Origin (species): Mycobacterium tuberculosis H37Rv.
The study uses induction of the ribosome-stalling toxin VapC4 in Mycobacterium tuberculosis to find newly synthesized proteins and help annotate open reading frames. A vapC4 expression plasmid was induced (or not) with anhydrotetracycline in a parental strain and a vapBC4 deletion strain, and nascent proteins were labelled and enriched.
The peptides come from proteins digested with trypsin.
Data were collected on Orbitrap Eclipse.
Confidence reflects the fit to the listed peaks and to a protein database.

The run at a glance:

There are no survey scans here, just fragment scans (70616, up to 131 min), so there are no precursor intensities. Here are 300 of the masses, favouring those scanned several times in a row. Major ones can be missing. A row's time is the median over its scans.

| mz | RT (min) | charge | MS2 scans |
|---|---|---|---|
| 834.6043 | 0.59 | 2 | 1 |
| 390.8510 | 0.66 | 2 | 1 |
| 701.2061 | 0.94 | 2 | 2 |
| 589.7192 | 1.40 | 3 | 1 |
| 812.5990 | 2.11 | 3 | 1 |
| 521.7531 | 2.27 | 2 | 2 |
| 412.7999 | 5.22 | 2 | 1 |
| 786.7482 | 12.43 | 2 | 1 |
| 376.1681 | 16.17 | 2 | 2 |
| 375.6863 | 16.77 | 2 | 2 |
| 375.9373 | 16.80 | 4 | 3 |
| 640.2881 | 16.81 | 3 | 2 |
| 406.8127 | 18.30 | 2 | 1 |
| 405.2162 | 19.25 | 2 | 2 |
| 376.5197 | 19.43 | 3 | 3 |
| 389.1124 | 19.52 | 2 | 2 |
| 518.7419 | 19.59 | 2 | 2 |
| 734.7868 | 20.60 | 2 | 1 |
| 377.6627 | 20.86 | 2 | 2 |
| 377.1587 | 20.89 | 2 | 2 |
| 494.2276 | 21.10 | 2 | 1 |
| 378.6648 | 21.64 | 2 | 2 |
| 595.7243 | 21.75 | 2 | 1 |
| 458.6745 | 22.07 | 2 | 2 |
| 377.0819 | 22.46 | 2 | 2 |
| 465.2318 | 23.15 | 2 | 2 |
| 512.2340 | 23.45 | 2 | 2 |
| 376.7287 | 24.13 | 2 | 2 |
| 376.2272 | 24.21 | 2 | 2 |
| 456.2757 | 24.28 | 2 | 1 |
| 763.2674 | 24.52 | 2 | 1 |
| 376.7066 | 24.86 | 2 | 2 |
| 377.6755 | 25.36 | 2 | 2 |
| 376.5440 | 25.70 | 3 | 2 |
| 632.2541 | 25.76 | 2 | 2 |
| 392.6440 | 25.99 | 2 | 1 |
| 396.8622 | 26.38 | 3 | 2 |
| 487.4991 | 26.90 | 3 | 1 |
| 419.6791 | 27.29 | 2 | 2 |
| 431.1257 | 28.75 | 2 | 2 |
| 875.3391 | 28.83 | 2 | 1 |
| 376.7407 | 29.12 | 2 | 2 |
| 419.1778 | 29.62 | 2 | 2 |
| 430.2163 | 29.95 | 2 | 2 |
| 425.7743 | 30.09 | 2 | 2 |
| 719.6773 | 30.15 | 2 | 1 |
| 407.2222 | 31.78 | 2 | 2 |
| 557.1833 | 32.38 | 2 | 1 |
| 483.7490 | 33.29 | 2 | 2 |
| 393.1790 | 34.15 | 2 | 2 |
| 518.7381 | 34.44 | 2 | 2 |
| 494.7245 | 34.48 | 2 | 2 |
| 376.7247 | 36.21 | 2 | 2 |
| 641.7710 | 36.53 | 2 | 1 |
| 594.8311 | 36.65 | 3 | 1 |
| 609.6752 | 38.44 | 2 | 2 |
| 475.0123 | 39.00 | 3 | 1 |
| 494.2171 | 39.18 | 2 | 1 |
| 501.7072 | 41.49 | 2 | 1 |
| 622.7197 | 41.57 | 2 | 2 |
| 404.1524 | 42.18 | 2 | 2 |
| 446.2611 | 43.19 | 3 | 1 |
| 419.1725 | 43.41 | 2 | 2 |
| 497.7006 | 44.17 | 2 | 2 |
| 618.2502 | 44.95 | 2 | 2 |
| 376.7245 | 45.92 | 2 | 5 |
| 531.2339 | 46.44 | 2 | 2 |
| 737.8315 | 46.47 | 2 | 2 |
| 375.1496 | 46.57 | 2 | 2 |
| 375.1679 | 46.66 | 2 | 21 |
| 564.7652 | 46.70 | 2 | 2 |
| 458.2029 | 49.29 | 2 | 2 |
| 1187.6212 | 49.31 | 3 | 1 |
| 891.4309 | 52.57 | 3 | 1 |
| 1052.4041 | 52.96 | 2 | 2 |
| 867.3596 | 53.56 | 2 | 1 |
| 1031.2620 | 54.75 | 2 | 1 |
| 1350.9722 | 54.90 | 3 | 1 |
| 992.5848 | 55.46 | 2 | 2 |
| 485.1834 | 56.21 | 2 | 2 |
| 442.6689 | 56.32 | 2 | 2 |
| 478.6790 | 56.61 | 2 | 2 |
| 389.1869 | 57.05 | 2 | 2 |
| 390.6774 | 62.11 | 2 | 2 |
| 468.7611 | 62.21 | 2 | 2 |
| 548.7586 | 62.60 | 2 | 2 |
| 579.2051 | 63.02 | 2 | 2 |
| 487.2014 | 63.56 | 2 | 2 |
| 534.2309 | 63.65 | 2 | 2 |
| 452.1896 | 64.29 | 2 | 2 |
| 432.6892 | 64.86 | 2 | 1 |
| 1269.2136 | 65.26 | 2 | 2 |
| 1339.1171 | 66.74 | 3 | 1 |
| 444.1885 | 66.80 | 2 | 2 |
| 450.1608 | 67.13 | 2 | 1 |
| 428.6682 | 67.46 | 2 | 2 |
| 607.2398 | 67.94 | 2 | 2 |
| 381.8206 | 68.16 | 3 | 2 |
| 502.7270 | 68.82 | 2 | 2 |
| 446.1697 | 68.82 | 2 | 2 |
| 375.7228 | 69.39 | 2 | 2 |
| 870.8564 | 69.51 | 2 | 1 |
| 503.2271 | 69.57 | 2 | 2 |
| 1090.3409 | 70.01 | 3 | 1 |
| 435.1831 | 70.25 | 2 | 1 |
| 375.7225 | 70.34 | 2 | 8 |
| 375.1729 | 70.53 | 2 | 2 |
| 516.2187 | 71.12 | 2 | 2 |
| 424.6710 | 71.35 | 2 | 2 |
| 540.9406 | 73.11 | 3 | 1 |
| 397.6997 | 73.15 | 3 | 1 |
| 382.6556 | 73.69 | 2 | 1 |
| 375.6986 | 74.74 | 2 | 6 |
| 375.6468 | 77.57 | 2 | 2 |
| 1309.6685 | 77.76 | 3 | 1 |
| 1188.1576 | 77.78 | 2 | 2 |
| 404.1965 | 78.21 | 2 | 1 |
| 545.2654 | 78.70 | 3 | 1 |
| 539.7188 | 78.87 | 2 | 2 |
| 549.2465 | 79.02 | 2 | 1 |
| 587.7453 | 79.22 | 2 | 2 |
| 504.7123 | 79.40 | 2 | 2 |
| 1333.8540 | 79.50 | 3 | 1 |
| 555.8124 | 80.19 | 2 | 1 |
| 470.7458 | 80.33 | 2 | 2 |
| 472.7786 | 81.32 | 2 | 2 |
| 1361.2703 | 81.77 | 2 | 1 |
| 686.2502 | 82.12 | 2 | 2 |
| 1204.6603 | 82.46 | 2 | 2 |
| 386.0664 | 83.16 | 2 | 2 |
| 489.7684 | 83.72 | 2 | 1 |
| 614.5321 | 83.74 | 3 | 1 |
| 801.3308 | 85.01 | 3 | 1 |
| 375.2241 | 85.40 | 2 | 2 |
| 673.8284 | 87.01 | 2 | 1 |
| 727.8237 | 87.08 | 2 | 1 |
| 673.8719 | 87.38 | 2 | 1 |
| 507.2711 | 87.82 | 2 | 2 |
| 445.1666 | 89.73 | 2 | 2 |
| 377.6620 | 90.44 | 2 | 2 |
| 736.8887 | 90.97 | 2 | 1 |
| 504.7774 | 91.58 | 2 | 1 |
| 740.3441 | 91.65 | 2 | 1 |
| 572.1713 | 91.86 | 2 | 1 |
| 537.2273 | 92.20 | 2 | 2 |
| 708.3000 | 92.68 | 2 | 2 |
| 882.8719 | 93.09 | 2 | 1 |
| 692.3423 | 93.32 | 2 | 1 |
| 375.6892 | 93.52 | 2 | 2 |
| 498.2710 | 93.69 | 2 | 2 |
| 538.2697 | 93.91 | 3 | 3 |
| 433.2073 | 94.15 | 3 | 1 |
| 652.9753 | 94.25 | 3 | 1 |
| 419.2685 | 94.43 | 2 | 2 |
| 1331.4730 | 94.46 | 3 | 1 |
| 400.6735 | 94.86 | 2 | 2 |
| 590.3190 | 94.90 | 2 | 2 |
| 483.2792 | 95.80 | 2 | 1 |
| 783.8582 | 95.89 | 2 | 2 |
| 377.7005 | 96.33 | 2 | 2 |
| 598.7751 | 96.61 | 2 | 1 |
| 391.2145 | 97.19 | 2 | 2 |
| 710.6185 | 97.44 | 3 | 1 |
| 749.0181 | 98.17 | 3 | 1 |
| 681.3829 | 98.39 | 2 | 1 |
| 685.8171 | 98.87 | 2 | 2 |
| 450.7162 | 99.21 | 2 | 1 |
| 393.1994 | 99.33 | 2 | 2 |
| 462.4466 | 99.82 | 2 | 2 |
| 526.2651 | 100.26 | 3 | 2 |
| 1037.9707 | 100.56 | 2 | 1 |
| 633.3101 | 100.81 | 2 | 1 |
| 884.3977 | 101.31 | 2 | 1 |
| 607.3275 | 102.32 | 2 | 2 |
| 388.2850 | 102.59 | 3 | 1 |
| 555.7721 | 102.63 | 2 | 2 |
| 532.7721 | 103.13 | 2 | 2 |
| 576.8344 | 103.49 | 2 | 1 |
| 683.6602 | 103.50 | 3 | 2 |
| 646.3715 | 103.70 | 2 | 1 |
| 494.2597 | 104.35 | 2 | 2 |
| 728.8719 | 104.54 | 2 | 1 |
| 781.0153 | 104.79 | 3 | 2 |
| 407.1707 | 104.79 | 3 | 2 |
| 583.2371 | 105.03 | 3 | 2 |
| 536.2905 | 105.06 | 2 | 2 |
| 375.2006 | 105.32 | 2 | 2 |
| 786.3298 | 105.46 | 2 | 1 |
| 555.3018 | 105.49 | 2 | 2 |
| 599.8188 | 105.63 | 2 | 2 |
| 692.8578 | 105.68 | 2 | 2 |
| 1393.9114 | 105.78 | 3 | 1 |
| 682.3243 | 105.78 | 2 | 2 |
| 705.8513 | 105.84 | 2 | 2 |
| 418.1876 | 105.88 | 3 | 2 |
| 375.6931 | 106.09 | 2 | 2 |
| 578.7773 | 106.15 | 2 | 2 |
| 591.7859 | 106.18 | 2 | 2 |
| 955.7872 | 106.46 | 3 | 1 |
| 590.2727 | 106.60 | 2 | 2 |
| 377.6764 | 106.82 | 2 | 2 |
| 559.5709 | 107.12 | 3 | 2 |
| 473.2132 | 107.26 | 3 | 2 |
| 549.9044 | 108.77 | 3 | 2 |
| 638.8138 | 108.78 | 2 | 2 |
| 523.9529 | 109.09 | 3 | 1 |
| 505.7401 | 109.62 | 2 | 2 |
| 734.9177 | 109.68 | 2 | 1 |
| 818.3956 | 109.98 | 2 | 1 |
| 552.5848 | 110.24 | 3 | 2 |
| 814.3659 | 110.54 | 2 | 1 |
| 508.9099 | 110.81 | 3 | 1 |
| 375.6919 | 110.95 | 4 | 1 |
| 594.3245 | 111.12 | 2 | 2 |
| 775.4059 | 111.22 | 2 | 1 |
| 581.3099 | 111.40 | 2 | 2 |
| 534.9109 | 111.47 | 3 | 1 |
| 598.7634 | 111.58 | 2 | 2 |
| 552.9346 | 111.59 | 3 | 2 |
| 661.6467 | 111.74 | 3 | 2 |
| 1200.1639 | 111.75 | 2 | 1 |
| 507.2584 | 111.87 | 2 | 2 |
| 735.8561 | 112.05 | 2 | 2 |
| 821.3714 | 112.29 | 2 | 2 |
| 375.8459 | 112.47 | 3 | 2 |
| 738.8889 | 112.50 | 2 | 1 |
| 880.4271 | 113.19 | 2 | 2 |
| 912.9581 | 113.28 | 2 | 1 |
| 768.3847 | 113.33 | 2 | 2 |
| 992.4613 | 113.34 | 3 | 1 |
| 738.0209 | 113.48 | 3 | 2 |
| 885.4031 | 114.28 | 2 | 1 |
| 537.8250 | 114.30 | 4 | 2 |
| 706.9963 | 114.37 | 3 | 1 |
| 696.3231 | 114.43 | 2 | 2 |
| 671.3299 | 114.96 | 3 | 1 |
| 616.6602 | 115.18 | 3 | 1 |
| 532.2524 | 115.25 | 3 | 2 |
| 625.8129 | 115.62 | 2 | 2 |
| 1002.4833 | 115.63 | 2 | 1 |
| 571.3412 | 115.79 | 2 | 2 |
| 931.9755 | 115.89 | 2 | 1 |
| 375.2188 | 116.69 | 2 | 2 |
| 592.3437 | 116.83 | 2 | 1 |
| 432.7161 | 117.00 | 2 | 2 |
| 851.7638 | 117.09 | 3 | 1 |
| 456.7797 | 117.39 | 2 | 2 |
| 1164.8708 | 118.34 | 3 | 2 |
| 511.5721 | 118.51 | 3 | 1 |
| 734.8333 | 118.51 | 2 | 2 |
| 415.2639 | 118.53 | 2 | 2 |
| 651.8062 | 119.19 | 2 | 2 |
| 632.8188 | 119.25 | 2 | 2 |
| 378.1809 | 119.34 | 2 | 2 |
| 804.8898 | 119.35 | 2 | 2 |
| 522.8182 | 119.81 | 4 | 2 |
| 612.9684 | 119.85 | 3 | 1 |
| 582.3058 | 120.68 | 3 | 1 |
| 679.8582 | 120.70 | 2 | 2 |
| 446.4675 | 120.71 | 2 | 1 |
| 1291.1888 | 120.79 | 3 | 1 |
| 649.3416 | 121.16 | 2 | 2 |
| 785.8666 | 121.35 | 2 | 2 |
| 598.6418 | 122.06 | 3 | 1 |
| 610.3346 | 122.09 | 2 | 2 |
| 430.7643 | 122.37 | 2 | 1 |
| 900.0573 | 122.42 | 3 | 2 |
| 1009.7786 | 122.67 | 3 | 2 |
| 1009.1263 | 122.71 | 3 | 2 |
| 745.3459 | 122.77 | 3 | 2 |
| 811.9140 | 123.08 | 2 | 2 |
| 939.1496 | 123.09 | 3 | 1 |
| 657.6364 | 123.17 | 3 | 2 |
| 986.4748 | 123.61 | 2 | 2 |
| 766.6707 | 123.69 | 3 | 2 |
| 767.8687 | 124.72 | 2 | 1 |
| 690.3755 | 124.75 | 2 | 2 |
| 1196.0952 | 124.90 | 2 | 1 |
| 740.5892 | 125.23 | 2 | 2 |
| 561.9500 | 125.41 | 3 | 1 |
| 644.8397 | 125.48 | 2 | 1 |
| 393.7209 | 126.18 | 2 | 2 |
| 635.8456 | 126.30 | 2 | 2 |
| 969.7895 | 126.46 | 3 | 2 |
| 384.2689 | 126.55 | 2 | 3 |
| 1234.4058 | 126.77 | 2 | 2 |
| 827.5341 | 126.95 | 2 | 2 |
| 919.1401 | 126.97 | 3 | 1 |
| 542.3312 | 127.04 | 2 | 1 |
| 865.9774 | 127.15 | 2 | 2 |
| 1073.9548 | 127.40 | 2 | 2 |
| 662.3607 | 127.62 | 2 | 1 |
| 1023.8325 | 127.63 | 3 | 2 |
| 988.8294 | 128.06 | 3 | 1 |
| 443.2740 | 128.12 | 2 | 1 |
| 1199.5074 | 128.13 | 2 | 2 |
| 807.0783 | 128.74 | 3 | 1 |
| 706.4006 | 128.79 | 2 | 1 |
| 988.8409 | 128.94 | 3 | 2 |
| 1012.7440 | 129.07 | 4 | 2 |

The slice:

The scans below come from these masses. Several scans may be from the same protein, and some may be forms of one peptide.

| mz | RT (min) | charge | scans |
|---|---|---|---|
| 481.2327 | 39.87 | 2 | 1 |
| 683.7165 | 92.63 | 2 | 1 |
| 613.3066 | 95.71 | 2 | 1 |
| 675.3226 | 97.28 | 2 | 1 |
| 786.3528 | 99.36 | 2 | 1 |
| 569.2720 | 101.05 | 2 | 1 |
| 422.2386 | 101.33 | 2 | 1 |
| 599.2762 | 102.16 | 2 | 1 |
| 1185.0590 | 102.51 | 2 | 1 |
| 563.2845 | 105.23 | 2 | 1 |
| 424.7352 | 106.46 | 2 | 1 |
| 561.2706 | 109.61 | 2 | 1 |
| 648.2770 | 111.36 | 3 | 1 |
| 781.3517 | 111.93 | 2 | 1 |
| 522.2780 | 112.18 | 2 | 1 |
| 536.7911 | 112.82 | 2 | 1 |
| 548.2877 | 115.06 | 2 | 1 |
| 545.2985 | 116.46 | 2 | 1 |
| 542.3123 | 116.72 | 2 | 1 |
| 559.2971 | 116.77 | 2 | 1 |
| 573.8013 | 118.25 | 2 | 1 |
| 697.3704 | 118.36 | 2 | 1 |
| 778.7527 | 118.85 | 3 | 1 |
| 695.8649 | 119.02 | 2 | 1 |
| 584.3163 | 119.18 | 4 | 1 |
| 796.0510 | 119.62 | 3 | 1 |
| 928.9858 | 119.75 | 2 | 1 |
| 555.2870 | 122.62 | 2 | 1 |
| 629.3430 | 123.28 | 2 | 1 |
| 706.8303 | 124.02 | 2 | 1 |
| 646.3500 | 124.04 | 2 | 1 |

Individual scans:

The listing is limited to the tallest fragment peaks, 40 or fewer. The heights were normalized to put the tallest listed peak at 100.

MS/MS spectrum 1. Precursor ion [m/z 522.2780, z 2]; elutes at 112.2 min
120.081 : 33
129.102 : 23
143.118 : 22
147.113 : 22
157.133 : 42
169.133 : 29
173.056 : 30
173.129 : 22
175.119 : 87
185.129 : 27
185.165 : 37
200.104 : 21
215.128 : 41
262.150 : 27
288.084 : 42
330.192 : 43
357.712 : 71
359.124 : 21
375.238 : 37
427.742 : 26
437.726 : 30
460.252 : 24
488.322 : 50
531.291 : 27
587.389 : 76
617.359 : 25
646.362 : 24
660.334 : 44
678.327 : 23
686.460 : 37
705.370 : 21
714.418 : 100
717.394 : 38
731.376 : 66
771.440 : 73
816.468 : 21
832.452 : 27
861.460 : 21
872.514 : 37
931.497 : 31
Peak identities:
175.119 → y1
460.252 → y4
531.291 → y5
660.334 → y6
731.376 → y7
200.104 → b3
Candidate: AGALAEAGLDR (0.99)
Protein: GTP 3',8-cyclase 2 (moaA2, P9WJS1)
Probably co-isolated: GDTGPELLSR, 2+, precursor 522.77. Ions: b2 173.056, y2 262.150, y3 375.238, y4 488.322, y6 714.418, y7 771.440

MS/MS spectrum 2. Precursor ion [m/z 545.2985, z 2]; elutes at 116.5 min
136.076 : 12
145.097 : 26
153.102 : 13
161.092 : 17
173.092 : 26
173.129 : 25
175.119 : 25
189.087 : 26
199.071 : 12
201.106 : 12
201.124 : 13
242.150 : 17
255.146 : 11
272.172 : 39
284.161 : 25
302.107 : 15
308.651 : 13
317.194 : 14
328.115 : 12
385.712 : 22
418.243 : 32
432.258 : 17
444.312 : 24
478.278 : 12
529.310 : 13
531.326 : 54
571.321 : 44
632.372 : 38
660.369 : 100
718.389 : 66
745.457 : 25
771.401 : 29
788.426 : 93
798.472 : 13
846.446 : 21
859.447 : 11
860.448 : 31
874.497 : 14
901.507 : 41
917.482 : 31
Peak identities:
175.119 → y1
317.194 → y3
418.243 → y4
531.326 → y5
660.369 → y6
788.426 → y7
901.507 → y8
189.087 → b2
771.401 → y7-17
385.712 → y7-18^2
284.161 → b3-18
161.092 → a2
173.129 → internal-SL-28
201.124 → internal-SL
242.150 → internal-LQ
Candidate: TSLQELTAAR (0.99)
Protein: Ribonuclease 3 (rnc, P9WH03)
Probably co-isolated: TAAQFGIEPR, 2+, precursor 545.29. Ions: b2 173.092, y2 272.172, y5 571.321, y6 718.389, y7 846.446, y8 917.482

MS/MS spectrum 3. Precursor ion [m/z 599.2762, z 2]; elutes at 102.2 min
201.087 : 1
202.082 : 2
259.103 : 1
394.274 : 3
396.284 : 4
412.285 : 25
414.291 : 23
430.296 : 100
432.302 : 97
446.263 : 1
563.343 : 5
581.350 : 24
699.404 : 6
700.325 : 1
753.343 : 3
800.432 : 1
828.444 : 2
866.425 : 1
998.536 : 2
Peak identities:
753.343 → y6
866.425 → y7
201.087 → b2
Candidate: EAMIAEDYQK (0.90)
Protein: Methionine synthase (metH, O33259)

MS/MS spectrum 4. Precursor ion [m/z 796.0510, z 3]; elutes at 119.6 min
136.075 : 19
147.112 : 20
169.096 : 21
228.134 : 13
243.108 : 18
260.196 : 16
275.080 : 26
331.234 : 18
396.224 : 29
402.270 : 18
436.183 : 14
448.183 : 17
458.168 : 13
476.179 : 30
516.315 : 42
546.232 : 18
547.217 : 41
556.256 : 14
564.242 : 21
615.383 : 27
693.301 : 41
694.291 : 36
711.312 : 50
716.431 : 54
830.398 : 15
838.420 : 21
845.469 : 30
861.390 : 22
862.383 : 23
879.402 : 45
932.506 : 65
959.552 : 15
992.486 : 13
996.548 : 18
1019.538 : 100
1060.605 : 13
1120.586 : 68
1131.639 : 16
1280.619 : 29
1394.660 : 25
Peak identities:
147.112 → y1
260.196 → y2
331.234 → y3
402.270 → y4
516.315 → y5
615.383 → y6
716.431 → y7
845.469 → y8
932.506 → y9
1019.538 → y10
1120.586 → y11
1280.619 → y12
1394.660 → y13
838.420 → y16^2
243.108 → b2
564.242 → b5
711.312 → b6
879.402 → b8
992.486 → b9
476.179 → b4-17
546.232 → b5-18
547.217 → b5-17
693.301 → b6-18
694.291 → b6-17
861.390 → b8-18
169.096 → internal-PA
228.134 → internal-IN
275.080 → internal-NC[Carbamidomethyl]
396.224 → internal-PAIN
436.183 → internal-NSYA
556.256 → internal-PAINC[Carbamidomethyl]
136.075 → Imm-Y
Candidate: QNSYAFPAINC[Carbamidomethyl]TSSETVNAAIK (0.99)
Protein: Fructose-bisphosphate aldolase (fba, P9WQA3)

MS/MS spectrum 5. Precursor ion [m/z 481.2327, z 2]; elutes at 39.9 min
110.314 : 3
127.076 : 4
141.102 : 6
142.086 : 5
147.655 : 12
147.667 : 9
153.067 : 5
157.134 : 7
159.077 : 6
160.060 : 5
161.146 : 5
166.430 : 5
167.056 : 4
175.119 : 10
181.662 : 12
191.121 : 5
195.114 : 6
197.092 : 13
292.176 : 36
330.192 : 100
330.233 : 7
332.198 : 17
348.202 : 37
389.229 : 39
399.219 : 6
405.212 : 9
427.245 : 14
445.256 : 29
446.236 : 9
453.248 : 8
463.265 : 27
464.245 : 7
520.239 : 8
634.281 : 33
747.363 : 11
Peak identities:
175.119 → y1
405.212 → y3
520.239 → y4
634.281 → y5
747.363 → y6
197.092 → b2-18
Candidate: [Acetyl]-TALNDTER (0.99)
Protein: Uncharacterized MFS-type transporter EfpA (efpA, P9WJY5)

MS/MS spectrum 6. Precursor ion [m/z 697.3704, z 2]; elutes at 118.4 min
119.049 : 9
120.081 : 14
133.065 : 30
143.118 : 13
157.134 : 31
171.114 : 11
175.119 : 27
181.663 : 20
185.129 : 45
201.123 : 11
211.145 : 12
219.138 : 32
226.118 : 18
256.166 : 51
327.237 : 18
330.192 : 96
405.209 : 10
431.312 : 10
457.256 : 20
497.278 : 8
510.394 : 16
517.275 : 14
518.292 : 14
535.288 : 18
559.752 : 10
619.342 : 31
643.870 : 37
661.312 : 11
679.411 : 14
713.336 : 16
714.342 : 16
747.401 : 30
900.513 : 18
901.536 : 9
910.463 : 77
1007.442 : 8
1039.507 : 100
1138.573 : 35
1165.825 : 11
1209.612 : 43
Peak identities:
175.119 → y1
405.209 → y3
518.292 → y4
619.342 → y5
747.401 → y6
910.463 → y7
1039.507 → y8
1138.573 → y9
1209.612 → y10
185.129 → b2
256.166 → b3
157.134 → a2
143.118 → internal-AV-28
171.114 → internal-AV
Candidate: LAAVEYQTLTER (0.99)
Protein: Putative amidase AmiD (amiD, P9WQ93)

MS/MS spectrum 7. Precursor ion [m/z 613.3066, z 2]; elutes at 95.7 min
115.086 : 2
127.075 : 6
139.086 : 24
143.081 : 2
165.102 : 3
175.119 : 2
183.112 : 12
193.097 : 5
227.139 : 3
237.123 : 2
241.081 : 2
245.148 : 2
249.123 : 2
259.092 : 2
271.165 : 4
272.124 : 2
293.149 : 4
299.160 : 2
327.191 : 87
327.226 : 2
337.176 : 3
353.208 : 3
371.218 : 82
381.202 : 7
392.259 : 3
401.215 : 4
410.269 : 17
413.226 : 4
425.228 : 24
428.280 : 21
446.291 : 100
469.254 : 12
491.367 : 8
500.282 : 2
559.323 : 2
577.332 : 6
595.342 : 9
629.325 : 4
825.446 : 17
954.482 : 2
Peak identities:
175.119 → y1
401.215 → y3
500.282 → y4
629.325 → y5
825.446 → y7
413.226 → y7^2
954.482 → y8
143.081 → b2
272.124 → b3
115.086 → a2
Candidate: AAEEPVEVPER (0.90)
Protein: Methionine synthase (metH, O33259)

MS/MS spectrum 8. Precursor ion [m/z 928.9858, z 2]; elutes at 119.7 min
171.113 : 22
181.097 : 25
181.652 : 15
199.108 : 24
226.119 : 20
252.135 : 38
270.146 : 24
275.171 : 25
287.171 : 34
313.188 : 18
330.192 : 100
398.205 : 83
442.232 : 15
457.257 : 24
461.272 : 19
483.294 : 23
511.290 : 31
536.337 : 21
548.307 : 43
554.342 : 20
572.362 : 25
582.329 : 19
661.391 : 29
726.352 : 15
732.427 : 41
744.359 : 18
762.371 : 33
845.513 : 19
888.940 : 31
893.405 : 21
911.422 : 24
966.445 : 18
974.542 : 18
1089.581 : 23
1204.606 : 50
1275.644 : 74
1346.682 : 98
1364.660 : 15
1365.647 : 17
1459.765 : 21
Peak identities:
275.171 → y3
461.272 → y5
548.307 → y6
661.391 → y7
732.427 → y8
845.513 → y9
974.542 → y10
1089.581 → y11
1204.606 → y12
1275.644 → y13
1346.682 → y14
1459.765 → y15
199.108 → b2
270.146 → b3
398.205 → b4
511.290 → b5
582.329 → b6
181.097 → b2-18
252.135 → b3-18
171.113 → a2
483.294 → a5
313.188 → internal-AQL
Candidate: PTAQLAADDEIALSSVGAK (0.99)
Protein: Pyruvate carboxylase (pca, I6YEU0)

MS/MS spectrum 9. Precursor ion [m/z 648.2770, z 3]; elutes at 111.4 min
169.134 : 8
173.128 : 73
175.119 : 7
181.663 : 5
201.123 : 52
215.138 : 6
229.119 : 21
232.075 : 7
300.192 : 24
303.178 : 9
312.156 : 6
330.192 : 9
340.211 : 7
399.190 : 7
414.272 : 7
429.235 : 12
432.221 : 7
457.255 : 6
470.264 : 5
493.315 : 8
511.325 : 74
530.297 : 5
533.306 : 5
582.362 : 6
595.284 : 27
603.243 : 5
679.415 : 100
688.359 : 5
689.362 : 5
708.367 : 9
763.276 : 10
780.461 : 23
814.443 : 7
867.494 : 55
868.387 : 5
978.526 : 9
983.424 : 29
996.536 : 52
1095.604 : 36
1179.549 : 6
Peak identities:
175.119 → y1
303.178 → y3
432.221 → y4
595.284 → y5
708.367 → y6
983.424 → y8
1179.549 → y10
232.075 → b2
603.243 → b5
763.276 → b6
Candidate: AC[Carbamidomethyl]IEEC[Carbamidomethyl]PVDC[Carbamidomethyl]IYEGAR selected as M+1 (0.90)
Protein: Ferredoxin (fdxC, O50433)
Probably co-isolated: SIVESTPAPPGIK, 2+, precursor 648.36. Ions: b2 201.123, b3 300.192, y4 414.272, b4 429.235, y5 511.325, y6 582.362, y7 679.415, y8 780.461, y9 867.494, y10 996.536, y11 1095.604

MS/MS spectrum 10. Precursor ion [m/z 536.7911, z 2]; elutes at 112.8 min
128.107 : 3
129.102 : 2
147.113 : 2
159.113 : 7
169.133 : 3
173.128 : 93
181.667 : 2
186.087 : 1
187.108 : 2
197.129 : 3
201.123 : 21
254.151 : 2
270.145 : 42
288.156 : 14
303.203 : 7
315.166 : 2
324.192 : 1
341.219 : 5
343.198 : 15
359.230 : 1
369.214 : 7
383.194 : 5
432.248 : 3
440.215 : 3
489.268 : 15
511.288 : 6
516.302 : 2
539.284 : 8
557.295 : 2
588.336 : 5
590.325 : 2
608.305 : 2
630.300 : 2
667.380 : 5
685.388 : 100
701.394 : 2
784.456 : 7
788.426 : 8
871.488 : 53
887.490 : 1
Peak identities:
701.394 → y6
788.426 → y7
887.490 → y8
186.087 → b3
Candidate: GGAVSNALIDR (0.90)
Protein: Putative antitoxin VapB44 (vapB44, P9WJ17)
Probably co-isolated: SISVPVGEGVK, 2+, precursor 536.31. Ions: y1 147.113, b2 201.123, b3 288.156, y3 303.203, y4 432.248, y5 489.268, y6 588.336, y7 685.388, y8 784.456, y9 871.488

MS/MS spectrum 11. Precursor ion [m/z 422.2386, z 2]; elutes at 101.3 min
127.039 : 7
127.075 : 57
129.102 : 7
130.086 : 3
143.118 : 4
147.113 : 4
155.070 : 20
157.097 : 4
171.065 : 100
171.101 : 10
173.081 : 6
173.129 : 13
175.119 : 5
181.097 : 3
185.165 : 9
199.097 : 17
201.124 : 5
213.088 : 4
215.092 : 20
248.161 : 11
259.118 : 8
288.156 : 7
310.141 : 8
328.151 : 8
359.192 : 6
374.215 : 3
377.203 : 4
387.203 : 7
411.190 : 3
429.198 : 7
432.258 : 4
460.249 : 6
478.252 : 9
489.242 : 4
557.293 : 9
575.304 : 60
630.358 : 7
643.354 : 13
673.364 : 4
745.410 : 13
Peak identities:
175.119 → y1
374.215 → y4
489.242 → y5
673.364 → y7
143.118 → a2
Candidate: VAALDAAGR (0.90)
Protein: Bifunctional protein FolD (folD, P9WG81)

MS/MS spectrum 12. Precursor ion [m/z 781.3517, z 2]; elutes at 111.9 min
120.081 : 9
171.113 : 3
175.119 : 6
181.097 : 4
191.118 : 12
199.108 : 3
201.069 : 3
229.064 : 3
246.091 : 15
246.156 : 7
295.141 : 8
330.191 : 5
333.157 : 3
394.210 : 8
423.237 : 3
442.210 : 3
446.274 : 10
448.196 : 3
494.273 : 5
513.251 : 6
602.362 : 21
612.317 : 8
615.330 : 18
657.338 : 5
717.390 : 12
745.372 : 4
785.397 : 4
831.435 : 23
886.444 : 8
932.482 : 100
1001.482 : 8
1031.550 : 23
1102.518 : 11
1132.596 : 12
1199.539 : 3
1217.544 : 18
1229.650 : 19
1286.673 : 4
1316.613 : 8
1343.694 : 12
Peak identities:
175.119 → y1
423.237 → y3
494.273 → y4
657.338 → y5
785.397 → y6
886.444 → y7
1102.518 → y9
1217.544 → y10
1316.613 → y11
246.091 → b2
1199.539 → y10-18
229.064 → b2-17
120.081 → Imm-F
Candidate: MNVDTDTQYAFTR (0.99)
Protein: Fructose-bisphosphate aldolase (fba, P9WQA3)

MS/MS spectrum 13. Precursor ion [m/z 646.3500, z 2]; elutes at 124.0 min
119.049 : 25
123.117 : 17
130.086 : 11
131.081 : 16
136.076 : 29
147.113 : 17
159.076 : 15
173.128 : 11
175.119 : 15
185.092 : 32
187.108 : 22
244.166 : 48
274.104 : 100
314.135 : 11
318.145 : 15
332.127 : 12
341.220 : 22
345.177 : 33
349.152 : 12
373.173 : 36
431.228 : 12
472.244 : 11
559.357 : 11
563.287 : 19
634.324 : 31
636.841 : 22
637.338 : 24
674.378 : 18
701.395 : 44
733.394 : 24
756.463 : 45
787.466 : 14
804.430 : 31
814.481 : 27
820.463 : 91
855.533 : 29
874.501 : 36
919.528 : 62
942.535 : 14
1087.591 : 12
Peak identities:
147.113 → y1
820.463 → y8
919.528 → y9
159.076 → b2
274.104 → b3
373.173 → b4
472.244 → b5
130.086 → y1-17
756.463 → y8-64
855.533 → y9-64
131.081 → a2
345.177 → a4
637.338 → prec-18^2
Candidate: SADVVGM[Oxidation]SGLLVK (0.90)
Protein: Methionine synthase (metH, O33259)
Probably co-isolated: TTEPGYLSPSVAVATSMPK, 3+, precursor 646.00. Ions: y2 244.166, y5 563.287, y6 634.324, y7 733.394, y8 804.430, y11 1087.591

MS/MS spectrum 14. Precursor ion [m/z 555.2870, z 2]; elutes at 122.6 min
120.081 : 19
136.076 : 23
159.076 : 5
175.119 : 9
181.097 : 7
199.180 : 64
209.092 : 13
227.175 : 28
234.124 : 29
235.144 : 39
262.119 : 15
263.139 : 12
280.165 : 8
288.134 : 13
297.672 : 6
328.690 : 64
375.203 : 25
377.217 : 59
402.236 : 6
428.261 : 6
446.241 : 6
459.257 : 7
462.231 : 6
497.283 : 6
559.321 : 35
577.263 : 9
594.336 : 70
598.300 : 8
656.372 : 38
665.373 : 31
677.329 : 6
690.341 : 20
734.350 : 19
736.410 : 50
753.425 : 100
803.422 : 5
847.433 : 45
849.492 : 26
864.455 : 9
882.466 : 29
Peak identities:
402.236 → y4
459.257 → y5
677.329 → y7
734.350 → y8
847.433 → y9
263.139 → b2
235.144 → a2
136.076 → Imm-Y
Candidate: YVLGSMGPGTK (0.99)
Protein: Methionine synthase (metH, O33259)
Probably co-isolated: NFLAAPPPQR, 2+, precursor 555.81. Ions: y1 175.119, b2 262.119, b3 375.203, b4 446.241, y4 497.283, y5 594.336, y6 665.373, y7 736.410, y8 849.492

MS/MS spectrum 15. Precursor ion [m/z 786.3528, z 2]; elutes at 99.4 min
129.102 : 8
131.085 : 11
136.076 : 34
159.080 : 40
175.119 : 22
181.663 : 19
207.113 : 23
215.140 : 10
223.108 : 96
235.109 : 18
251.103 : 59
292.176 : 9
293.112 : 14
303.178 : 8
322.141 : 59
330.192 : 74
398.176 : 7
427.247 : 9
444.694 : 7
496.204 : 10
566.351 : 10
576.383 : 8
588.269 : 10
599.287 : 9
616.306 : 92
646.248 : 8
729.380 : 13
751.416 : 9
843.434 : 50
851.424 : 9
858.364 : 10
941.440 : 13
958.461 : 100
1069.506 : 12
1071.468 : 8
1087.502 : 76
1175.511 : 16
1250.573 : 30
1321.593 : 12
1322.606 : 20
Peak identities:
175.119 → y1
616.306 → y5
843.434 → y8
958.461 → y9
1087.502 → y10
1250.573 → y11
1321.593 → y12
251.103 → b2
322.141 → b3
941.440 → y9-17
223.108 → a2
207.113 → internal-YA-28
235.109 → internal-YA
293.112 → internal-YE
136.076 → Imm-Y
1322.606 → y12+i
Candidate: SYAYEN[Deamidated]GGLPTNER (0.99)
Protein: Ribonuclease 3 (rnc, P9WH03)

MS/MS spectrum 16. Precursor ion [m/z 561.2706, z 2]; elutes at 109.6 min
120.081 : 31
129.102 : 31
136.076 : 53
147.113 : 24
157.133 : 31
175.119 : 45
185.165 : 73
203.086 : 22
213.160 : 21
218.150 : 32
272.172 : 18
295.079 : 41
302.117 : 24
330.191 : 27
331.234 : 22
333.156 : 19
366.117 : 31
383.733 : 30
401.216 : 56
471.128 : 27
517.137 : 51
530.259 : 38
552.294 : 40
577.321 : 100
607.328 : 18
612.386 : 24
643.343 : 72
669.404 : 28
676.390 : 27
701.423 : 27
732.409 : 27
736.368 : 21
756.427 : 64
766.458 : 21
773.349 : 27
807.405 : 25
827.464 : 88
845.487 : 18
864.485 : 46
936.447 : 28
Peak identities:
175.119 → y1
401.216 → y3
530.259 → y4
643.343 → y5
756.427 → y6
827.464 → y7
295.079 → b2
366.117 → b3
302.117 → b3-64
Candidate: M[Oxidation]M[Oxidation]ALLEPER (0.99)
Protein: Methionine synthase (metH, O33259)
Probably co-isolated: LAEAESTMIR, 2+, precursor 560.79. Ions: y5 607.328, y6 736.368, y7 807.405, y8 936.447

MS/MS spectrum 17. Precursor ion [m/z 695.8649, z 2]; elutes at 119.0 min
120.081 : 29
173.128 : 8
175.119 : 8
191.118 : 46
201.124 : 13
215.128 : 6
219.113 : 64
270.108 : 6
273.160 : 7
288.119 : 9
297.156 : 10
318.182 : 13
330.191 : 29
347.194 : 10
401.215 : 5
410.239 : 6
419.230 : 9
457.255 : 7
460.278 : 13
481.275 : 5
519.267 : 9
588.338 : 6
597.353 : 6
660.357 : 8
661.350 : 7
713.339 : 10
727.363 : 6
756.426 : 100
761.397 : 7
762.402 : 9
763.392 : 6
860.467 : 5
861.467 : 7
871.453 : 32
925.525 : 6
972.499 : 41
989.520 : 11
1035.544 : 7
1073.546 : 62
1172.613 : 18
Peak identities:
347.194 → y3
460.278 → y4
588.338 → y5
330.191 → y6^2
756.426 → y7
871.453 → y8
972.499 → y9
1073.546 → y10
1172.613 → y11
219.113 → b2
318.182 → b3
419.230 → b4
401.215 → b4-18
191.118 → a2
173.128 → internal-VT-28
201.124 → internal-VT
297.156 → internal-PAQ
410.239 → internal-PAQL
481.275 → internal-PAQLA
120.081 → Imm-F
Candidate: FAVTTDPAQLAEK (0.99)
Protein: Abasic site processing protein (Rv3226c, O05872)

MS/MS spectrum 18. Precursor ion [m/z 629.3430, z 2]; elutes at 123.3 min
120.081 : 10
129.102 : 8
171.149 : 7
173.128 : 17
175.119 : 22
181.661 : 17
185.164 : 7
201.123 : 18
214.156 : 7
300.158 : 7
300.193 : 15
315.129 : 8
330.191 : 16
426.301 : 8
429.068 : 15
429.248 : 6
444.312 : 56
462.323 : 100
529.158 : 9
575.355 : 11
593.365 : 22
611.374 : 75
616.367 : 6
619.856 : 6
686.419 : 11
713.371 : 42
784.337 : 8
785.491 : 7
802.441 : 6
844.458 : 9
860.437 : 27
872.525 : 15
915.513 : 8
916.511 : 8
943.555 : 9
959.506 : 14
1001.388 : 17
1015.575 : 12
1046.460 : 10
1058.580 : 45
Peak identities:
175.119 → y1
686.419 → y6
785.491 → y7
872.525 → y8
943.555 → y9
1058.580 → y10
315.129 → b3
Candidate: AQDASVLVIGER (0.99)
Protein: Methionine synthase (metH, O33259)

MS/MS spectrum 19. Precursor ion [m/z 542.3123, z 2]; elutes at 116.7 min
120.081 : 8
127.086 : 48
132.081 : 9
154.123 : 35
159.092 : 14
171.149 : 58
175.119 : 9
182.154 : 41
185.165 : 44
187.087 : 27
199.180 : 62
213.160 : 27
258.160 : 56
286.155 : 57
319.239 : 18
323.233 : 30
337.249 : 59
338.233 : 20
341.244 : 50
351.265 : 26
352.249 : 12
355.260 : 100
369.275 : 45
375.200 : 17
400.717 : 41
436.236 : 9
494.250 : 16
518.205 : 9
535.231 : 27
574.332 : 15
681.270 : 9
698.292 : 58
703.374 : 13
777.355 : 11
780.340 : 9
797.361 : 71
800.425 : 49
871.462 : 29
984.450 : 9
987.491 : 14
Peak identities:
175.119 → y1
574.332 → y5
703.374 → y6
800.425 → y7
400.717 → y7^2
871.462 → y8
436.236 → y8^2
213.160 → b2
185.165 → a2
Candidate: VLAPESLAQR (0.99)
Protein: Protein PafC (pafC, P9WIL9)

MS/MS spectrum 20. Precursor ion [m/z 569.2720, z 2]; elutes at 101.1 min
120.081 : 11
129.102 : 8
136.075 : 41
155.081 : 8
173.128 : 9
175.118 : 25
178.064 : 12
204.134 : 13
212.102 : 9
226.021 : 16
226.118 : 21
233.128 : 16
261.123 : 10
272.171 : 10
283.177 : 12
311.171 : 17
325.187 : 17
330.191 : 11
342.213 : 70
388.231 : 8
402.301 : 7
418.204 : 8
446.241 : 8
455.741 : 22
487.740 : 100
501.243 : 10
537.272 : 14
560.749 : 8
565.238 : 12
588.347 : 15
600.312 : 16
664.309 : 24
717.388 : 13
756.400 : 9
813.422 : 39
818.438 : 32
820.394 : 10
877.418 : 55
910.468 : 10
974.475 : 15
Peak identities:
175.118 → y1
418.204 → y4
565.238 → y5
664.309 → y6
820.394 → y8
877.418 → y9
974.475 → y10
487.740 → y10^2
261.123 → b2
501.243 → y5-64
600.312 → y6-64
756.400 → y8-64
813.422 → y9-64
910.468 → y10-64
455.741 → y10-64^2
233.128 → a2
537.272 → prec-64^2
155.081 → internal-PG
212.102 → internal-PGG
311.171 → internal-PGGV
136.075 → Imm-Y
Candidate: YPGGVVM[Oxidation]AGDR (0.99)
Protein: Proteasome subunit beta (prcB, P9WHT9)

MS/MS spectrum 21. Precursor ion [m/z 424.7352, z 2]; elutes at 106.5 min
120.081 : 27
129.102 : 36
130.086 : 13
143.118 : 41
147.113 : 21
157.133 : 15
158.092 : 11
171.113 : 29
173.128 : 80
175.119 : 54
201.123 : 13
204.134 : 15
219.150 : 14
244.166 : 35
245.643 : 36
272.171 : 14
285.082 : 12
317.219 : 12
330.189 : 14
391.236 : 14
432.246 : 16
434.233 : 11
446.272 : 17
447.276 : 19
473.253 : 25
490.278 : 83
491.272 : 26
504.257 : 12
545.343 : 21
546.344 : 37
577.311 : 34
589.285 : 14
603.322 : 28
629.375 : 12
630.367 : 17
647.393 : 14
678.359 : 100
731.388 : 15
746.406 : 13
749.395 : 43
Peak identities:
175.119 → y1
490.278 → y4
245.643 → y4^2
577.311 → y5
678.359 → y6
749.395 → y7
171.113 → b2
158.092 → y1-17
473.253 → y4-17
731.388 → y7-18
143.118 → a2
244.166 → a3
120.081 → Imm-F
Candidate: VATSPAFR (0.99)
Protein: Abasic site processing protein (Rv3226c, O05872)

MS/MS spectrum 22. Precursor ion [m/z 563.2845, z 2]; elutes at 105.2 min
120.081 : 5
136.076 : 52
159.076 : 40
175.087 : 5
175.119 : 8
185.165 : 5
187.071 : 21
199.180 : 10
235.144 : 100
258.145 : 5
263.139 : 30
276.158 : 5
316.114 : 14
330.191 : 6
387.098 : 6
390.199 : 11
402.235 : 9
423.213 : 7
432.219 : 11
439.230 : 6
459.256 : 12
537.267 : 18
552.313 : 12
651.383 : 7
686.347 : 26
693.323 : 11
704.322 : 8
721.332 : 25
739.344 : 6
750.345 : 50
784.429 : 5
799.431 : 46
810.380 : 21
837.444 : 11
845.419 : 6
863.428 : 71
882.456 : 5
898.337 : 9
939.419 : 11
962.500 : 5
Against scan 14, the neutral mass is about 15.99 Da heavier. Recurring here: that scan's b2, y4 and y5. Moved by the same mass: that scan's y7 to 693.323, y8 to 750.345, y9 to 863.428.
Peak identities:
402.235 → y4
459.256 → y5
693.323 → y7
750.345 → y8
863.428 → y9
432.219 → y9^2
962.500 → y10
263.139 → b2
686.347 → y8-64
799.431 → y9-64
845.419 → y9-18
423.213 → y9-18^2
235.144 → a2
159.076 → internal-GT
258.145 → internal-LGS
136.076 → Imm-Y
Candidate: YVLGSM[Oxidation]GPGTK (0.99)
Protein: Methionine synthase (metH, O33259)
Probably co-isolated: EC[Carbamidomethyl]DAVLYTR, 2+, precursor 563.76. Ions: y1 175.119, y3 439.230, y4 552.313, y5 651.383, y7 837.444

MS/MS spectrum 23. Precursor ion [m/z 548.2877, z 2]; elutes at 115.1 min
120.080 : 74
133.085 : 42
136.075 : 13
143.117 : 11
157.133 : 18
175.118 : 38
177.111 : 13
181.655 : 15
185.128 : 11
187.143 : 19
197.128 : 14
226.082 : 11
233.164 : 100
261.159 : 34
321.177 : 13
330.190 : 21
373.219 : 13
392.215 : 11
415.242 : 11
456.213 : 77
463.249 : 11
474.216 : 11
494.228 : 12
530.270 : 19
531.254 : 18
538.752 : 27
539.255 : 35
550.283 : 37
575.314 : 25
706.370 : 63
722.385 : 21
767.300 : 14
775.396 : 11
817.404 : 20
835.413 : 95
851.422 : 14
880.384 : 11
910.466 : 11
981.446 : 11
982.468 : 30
Peak identities:
321.177 → y3
392.215 → y4
463.249 → y5
550.283 → y6
706.370 → y8
835.413 → y9
982.468 → y10
261.159 → b2
775.396 → b8
817.404 → y9-18
233.164 → a2
120.080 → Imm-F
Candidate: LFEGVSAASSK (0.99)
Protein: Methionine synthase (metH, O33259)

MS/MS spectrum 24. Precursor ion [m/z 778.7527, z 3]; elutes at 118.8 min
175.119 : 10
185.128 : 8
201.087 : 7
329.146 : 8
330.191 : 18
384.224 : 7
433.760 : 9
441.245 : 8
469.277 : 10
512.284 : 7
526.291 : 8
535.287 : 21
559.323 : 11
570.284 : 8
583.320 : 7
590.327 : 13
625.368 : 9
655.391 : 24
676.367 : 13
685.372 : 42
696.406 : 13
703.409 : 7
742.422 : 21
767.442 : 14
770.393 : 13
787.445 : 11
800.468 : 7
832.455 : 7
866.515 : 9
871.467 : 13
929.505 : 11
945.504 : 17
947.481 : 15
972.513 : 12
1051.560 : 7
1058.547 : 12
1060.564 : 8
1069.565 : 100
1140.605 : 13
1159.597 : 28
Peak identities:
175.119 → y1
655.391 → y7
742.422 → y8
871.467 → y9
972.513 → y10
1069.565 → y11
535.287 → y11^2
1140.605 → y12
185.128 → b2
625.368 → b8
696.406 → b9
767.442 → b10
866.515 → b11
1051.560 → y11-18
201.087 → internal-AE
329.146 → internal-AEQ
Candidate: IAAAAGAVAAVAEQAPTESPAAAAVR (0.99)
Protein: Protein PafC (pafC, P9WIL9)

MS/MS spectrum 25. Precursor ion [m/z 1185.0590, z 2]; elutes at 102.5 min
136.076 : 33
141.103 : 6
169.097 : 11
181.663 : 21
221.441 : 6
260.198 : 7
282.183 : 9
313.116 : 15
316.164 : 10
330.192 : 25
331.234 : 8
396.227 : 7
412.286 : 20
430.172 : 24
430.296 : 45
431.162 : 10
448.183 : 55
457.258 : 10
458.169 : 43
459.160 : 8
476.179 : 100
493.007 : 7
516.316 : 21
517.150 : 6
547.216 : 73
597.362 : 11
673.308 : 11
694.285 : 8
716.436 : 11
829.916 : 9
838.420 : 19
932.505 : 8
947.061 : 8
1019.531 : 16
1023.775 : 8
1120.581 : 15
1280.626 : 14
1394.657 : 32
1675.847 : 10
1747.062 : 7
Compared with scan 4, the neutral mass is about 17.03 Da lighter. The peaks in common include that scan's y5, y7, y9, y10, y11, y12, y13 and y16^2. Shifted by that mass: scan 4's b5 to 547.216, b6 to 694.285.
Peak identities:
260.198 → y2
331.234 → y3
516.316 → y5
716.436 → y7
932.505 → y9
1019.531 → y10
1120.581 → y11
1280.626 → y12
1394.657 → y13
1675.847 → y16
838.420 → y16^2
313.116 → b3
476.179 → b4
547.216 → b5
694.285 → b6
829.916 → y16-17^2
458.169 → b4-18
459.160 → b4-17
448.183 → a4
141.103 → internal-PA-28
169.097 → internal-PA
282.183 → internal-PAI
316.164 → internal-AFP
396.227 → internal-PAIN
136.076 → Imm-Y
Candidate: [Gln->pyro-Glu]-QNSYAFPAINC[Carbamidomethyl]TSSETVNAAIK (0.99)
Protein: Fructose-bisphosphate aldolase (fba, P9WQA3)

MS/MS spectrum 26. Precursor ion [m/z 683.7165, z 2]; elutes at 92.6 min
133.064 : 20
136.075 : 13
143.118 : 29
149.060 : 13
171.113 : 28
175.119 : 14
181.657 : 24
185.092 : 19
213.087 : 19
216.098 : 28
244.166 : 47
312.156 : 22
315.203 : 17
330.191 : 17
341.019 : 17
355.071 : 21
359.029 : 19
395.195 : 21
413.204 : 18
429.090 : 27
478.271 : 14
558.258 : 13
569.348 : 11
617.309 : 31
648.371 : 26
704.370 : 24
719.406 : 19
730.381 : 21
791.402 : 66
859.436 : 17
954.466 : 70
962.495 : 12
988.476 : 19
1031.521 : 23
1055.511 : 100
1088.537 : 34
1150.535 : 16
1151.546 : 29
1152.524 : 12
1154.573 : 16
Peak identities: no assignments
Candidate: unassigned

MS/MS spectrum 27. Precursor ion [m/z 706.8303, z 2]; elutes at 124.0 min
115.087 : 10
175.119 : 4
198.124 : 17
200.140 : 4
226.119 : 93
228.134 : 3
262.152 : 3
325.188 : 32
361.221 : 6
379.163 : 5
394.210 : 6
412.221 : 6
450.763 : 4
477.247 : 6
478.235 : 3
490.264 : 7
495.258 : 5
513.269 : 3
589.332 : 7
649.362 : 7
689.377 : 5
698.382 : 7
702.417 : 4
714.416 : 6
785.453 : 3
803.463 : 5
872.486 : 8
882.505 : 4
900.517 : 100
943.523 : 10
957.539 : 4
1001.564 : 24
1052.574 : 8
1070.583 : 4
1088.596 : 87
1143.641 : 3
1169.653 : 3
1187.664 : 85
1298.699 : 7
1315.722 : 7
Peak identities:
175.119 → y1
Candidate: M[Oxidation]M[Oxidation]AGEEAYLLPR (0.60); alternatively none of these (0.40)
Protein: Uncharacterized protein Rv2206 (Rv2206, P9WLI5), if the peptide is right
Probably co-isolated: ALATLASAPINATAK, 2+, precursor 706.91. Ions: y7 714.416, y8 785.453, y9 872.486, y10 943.523

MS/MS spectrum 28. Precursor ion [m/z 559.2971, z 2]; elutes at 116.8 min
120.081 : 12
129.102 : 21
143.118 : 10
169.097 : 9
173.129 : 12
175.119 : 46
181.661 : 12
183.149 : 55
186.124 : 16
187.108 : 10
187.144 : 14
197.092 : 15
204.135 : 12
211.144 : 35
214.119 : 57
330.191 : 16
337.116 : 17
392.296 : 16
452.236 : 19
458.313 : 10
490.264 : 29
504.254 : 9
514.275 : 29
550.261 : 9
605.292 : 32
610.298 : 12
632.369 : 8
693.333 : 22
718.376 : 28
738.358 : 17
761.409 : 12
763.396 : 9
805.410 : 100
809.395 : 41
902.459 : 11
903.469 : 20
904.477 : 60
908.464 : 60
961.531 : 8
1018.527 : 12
Peak identities:
175.119 → y1
490.264 → y4
605.292 → y5
718.376 → y6
805.410 → y7
904.477 → y8
1018.527 → y9
214.119 → b2
197.092 → b2-17
186.124 → a2
169.097 → internal-VS-18
187.108 → internal-VS
Candidate: VNVSLDSIDR (0.99)
Protein: GTP 3',8-cyclase 2 (moaA2, P9WJS1)

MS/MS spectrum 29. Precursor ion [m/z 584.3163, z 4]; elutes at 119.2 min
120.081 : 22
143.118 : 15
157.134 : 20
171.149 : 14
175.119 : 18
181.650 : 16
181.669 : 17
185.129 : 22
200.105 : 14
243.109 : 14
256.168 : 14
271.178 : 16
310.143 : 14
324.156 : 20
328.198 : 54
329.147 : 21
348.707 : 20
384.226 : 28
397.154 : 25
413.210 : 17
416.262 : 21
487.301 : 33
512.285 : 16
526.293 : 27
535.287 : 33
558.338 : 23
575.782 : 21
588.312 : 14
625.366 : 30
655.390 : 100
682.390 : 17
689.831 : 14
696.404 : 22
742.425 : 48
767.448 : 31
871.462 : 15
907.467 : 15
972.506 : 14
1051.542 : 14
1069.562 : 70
Same neutral mass as scan 24, at another charge and at about the same time. Shared peaks include scan 24's b10, y1, y7, y8, y9, y10, y11 and y11^2.
Peak identities:
175.119 → y1
416.262 → y4
487.301 → y5
558.338 → y6
655.390 → y7
328.198 → y7^2
742.425 → y8
871.462 → y9
972.506 → y10
1069.562 → y11
535.287 → y11^2
185.129 → b2
256.168 → b3
526.293 → b7
625.366 → b8
696.404 → b9
767.448 → b10
1051.542 → y11-18
157.134 → a2
200.105 → internal-QA
329.147 → internal-AEQ
Candidate: IAAAAGAVAAVAEQAPTESPAAAAVR (0.99)
Protein: Protein PafC (pafC, P9WIL9)

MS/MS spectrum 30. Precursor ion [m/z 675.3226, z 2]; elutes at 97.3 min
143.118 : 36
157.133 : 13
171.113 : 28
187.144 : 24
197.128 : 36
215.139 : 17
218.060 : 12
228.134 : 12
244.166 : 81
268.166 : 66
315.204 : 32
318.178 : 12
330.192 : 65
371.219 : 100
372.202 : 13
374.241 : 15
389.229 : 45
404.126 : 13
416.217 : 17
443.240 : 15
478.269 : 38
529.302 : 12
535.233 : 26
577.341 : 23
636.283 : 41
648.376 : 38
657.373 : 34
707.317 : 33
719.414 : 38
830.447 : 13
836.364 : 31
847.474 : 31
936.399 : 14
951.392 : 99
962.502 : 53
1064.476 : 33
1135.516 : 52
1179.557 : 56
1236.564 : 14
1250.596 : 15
Peak identities:
318.178 → y4
535.233 → y6
636.283 → y7
707.317 → y8
836.364 → y9
951.392 → y10
1064.476 → y11
1135.516 → y12
1236.564 → y13
215.139 → b2
197.128 → b2-18
268.166 → b3-18
187.144 → a2
Candidate: ITAIDEATGC[Carbamidomethyl]GGGK (0.99)
Protein: Abasic site processing protein (Rv3226c, O05872)
Probably co-isolated: VAGC[Carbamidomethyl]DQAAVYAPK, 2+, precursor 675.33. Ions: b2 171.113, b3 228.134, y2 244.166, y3 315.204, y4 478.269, y5 577.341, y6 648.376, y7 719.414, y8 847.474, y9 962.502, y11 1179.557, y12 1250.596

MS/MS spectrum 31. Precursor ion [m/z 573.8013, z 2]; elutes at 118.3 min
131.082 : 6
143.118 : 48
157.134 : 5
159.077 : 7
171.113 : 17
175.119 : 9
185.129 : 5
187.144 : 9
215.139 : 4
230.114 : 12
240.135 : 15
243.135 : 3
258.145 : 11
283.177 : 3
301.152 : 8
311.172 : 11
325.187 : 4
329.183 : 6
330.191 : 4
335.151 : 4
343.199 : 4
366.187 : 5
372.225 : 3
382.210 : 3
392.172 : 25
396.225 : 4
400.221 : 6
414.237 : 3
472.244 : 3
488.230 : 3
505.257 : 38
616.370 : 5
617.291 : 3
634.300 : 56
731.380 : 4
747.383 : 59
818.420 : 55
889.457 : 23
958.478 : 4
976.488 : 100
Peak identities:
175.119 → y1
335.151 → y2
392.172 → y3
505.257 → y4
634.300 → y5
747.383 → y6
818.420 → y7
889.457 → y8
976.488 → y9
171.113 → b2
258.145 → b3
329.183 → b4
400.221 → b5
488.230 → y4-17
958.478 → y9-18
240.135 → b3-18
311.172 → b4-18
382.210 → b5-18
143.118 → a2
372.225 → a5
131.082 → internal-SA-28
157.134 → internal-AL-28
159.077 → internal-SA
185.129 → internal-AL
215.139 → internal-LE-28
230.114 → internal-SAA
243.135 → internal-LE
343.199 → internal-SAAL
Candidate: AVSAALEIGC[Carbamidomethyl]R (0.99)
Protein: Aldo-keto reductase Rv2971 (Rv2971, P9WQA5)

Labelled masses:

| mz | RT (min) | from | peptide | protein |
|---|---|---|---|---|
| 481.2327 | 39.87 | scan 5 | [Acetyl]-TALNDTER | efpA |
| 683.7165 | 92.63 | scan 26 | unknown | - |
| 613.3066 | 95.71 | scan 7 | AAEEPVEVPER | metH |
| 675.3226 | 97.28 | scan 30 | ITAIDEATGC[Carbamidomethyl]GGGK | Abasic site processing protein (O05872) |
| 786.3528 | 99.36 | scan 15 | SYAYEN[Deamidated]GGLPTNER | rnc |
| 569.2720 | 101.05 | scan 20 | YPGGVVM[Oxidation]AGDR | prcB |
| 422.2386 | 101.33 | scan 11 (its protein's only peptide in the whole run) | VAALDAAGR | folD (rests on one peptide) |
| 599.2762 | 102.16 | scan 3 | EAMIAEDYQK | metH |
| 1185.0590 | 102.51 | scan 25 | [Gln->pyro-Glu]-QNSYAFPAINC[Carbamidomethyl]TSSETVNAAIK | fba |
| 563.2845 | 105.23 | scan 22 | YVLGSM[Oxidation]GPGTK | metH |
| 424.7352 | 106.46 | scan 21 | VATSPAFR | Abasic site processing protein (O05872) |
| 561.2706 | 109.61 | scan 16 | M[Oxidation]M[Oxidation]ALLEPER | metH |
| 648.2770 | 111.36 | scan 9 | AC[Carbamidomethyl]IEEC[Carbamidomethyl]PVDC[Carbamidomethyl]IYEGAR selected as M+1 | fdxC |
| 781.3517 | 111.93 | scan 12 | MNVDTDTQYAFTR | fba |
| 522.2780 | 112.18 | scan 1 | AGALAEAGLDR | moaA2 |
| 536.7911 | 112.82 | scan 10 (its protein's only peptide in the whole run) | GGAVSNALIDR | vapB44 (rests on one peptide) |
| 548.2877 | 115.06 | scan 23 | LFEGVSAASSK | metH |
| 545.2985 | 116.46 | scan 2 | TSLQELTAAR | rnc |
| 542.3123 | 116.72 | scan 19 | VLAPESLAQR | pafC |
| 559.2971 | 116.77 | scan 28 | VNVSLDSIDR | moaA2 |
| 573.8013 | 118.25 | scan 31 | AVSAALEIGC[Carbamidomethyl]R | Rv2971 |
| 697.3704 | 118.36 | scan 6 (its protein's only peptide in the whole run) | LAAVEYQTLTER | amiD (rests on one peptide) |
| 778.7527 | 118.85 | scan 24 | IAAAAGAVAAVAEQAPTESPAAAAVR | pafC |
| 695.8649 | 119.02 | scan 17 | FAVTTDPAQLAEK | Abasic site processing protein (O05872) |
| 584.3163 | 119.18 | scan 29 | IAAAAGAVAAVAEQAPTESPAAAAVR | pafC |
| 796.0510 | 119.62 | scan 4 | QNSYAFPAINC[Carbamidomethyl]TSSETVNAAIK | fba |
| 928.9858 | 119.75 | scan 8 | PTAQLAADDEIALSSVGAK | pca |
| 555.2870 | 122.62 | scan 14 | YVLGSMGPGTK | metH |
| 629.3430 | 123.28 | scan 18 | AQDASVLVIGER | metH |
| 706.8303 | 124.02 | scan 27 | M[Oxidation]M[Oxidation]AGEEAYLLPR (uncertain) | Rv2206, if the peptide is right |
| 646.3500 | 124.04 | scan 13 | SADVVGM[Oxidation]SGLLVK | metH |

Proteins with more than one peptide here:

- Scans 1 and 28: 2 peptides of GTP 3',8-cyclase 2 (moaA2, P9WJS1). These scans cover residues 134-154 of its 360 residues.
- Scans 2 and 15: 2 peptides of Ribonuclease 3 (rnc, P9WH03). These scans cover residues 29-42 and 164-173 of its 240 residues.
- Scans 3, 7, 13, 14, 16, 18, 22 and 23: 7 peptides of Methionine synthase (metH, O33259). These scans cover residues 122-132, 338-349, 360-369, 622-632, 780-792, 897-907 and 1152-1160 of its 1192 residues.
- Scans 4, 12 and 25: 2 peptides of Fructose-bisphosphate aldolase (fba, P9WQA3). These scans cover residues 18-39 and 273-285 of its 344 residues.
- Scans 17, 21 and 30: 3 peptides of Abasic site processing protein (Rv3226c, O05872). These scans cover residues 5-31 and 95-102 of its 252 residues.
- Scans 19, 24 and 29: 2 peptides of Protein PafC (pafC, P9WIL9). These scans cover residues 118-143 and 289-298 of its 316 residues.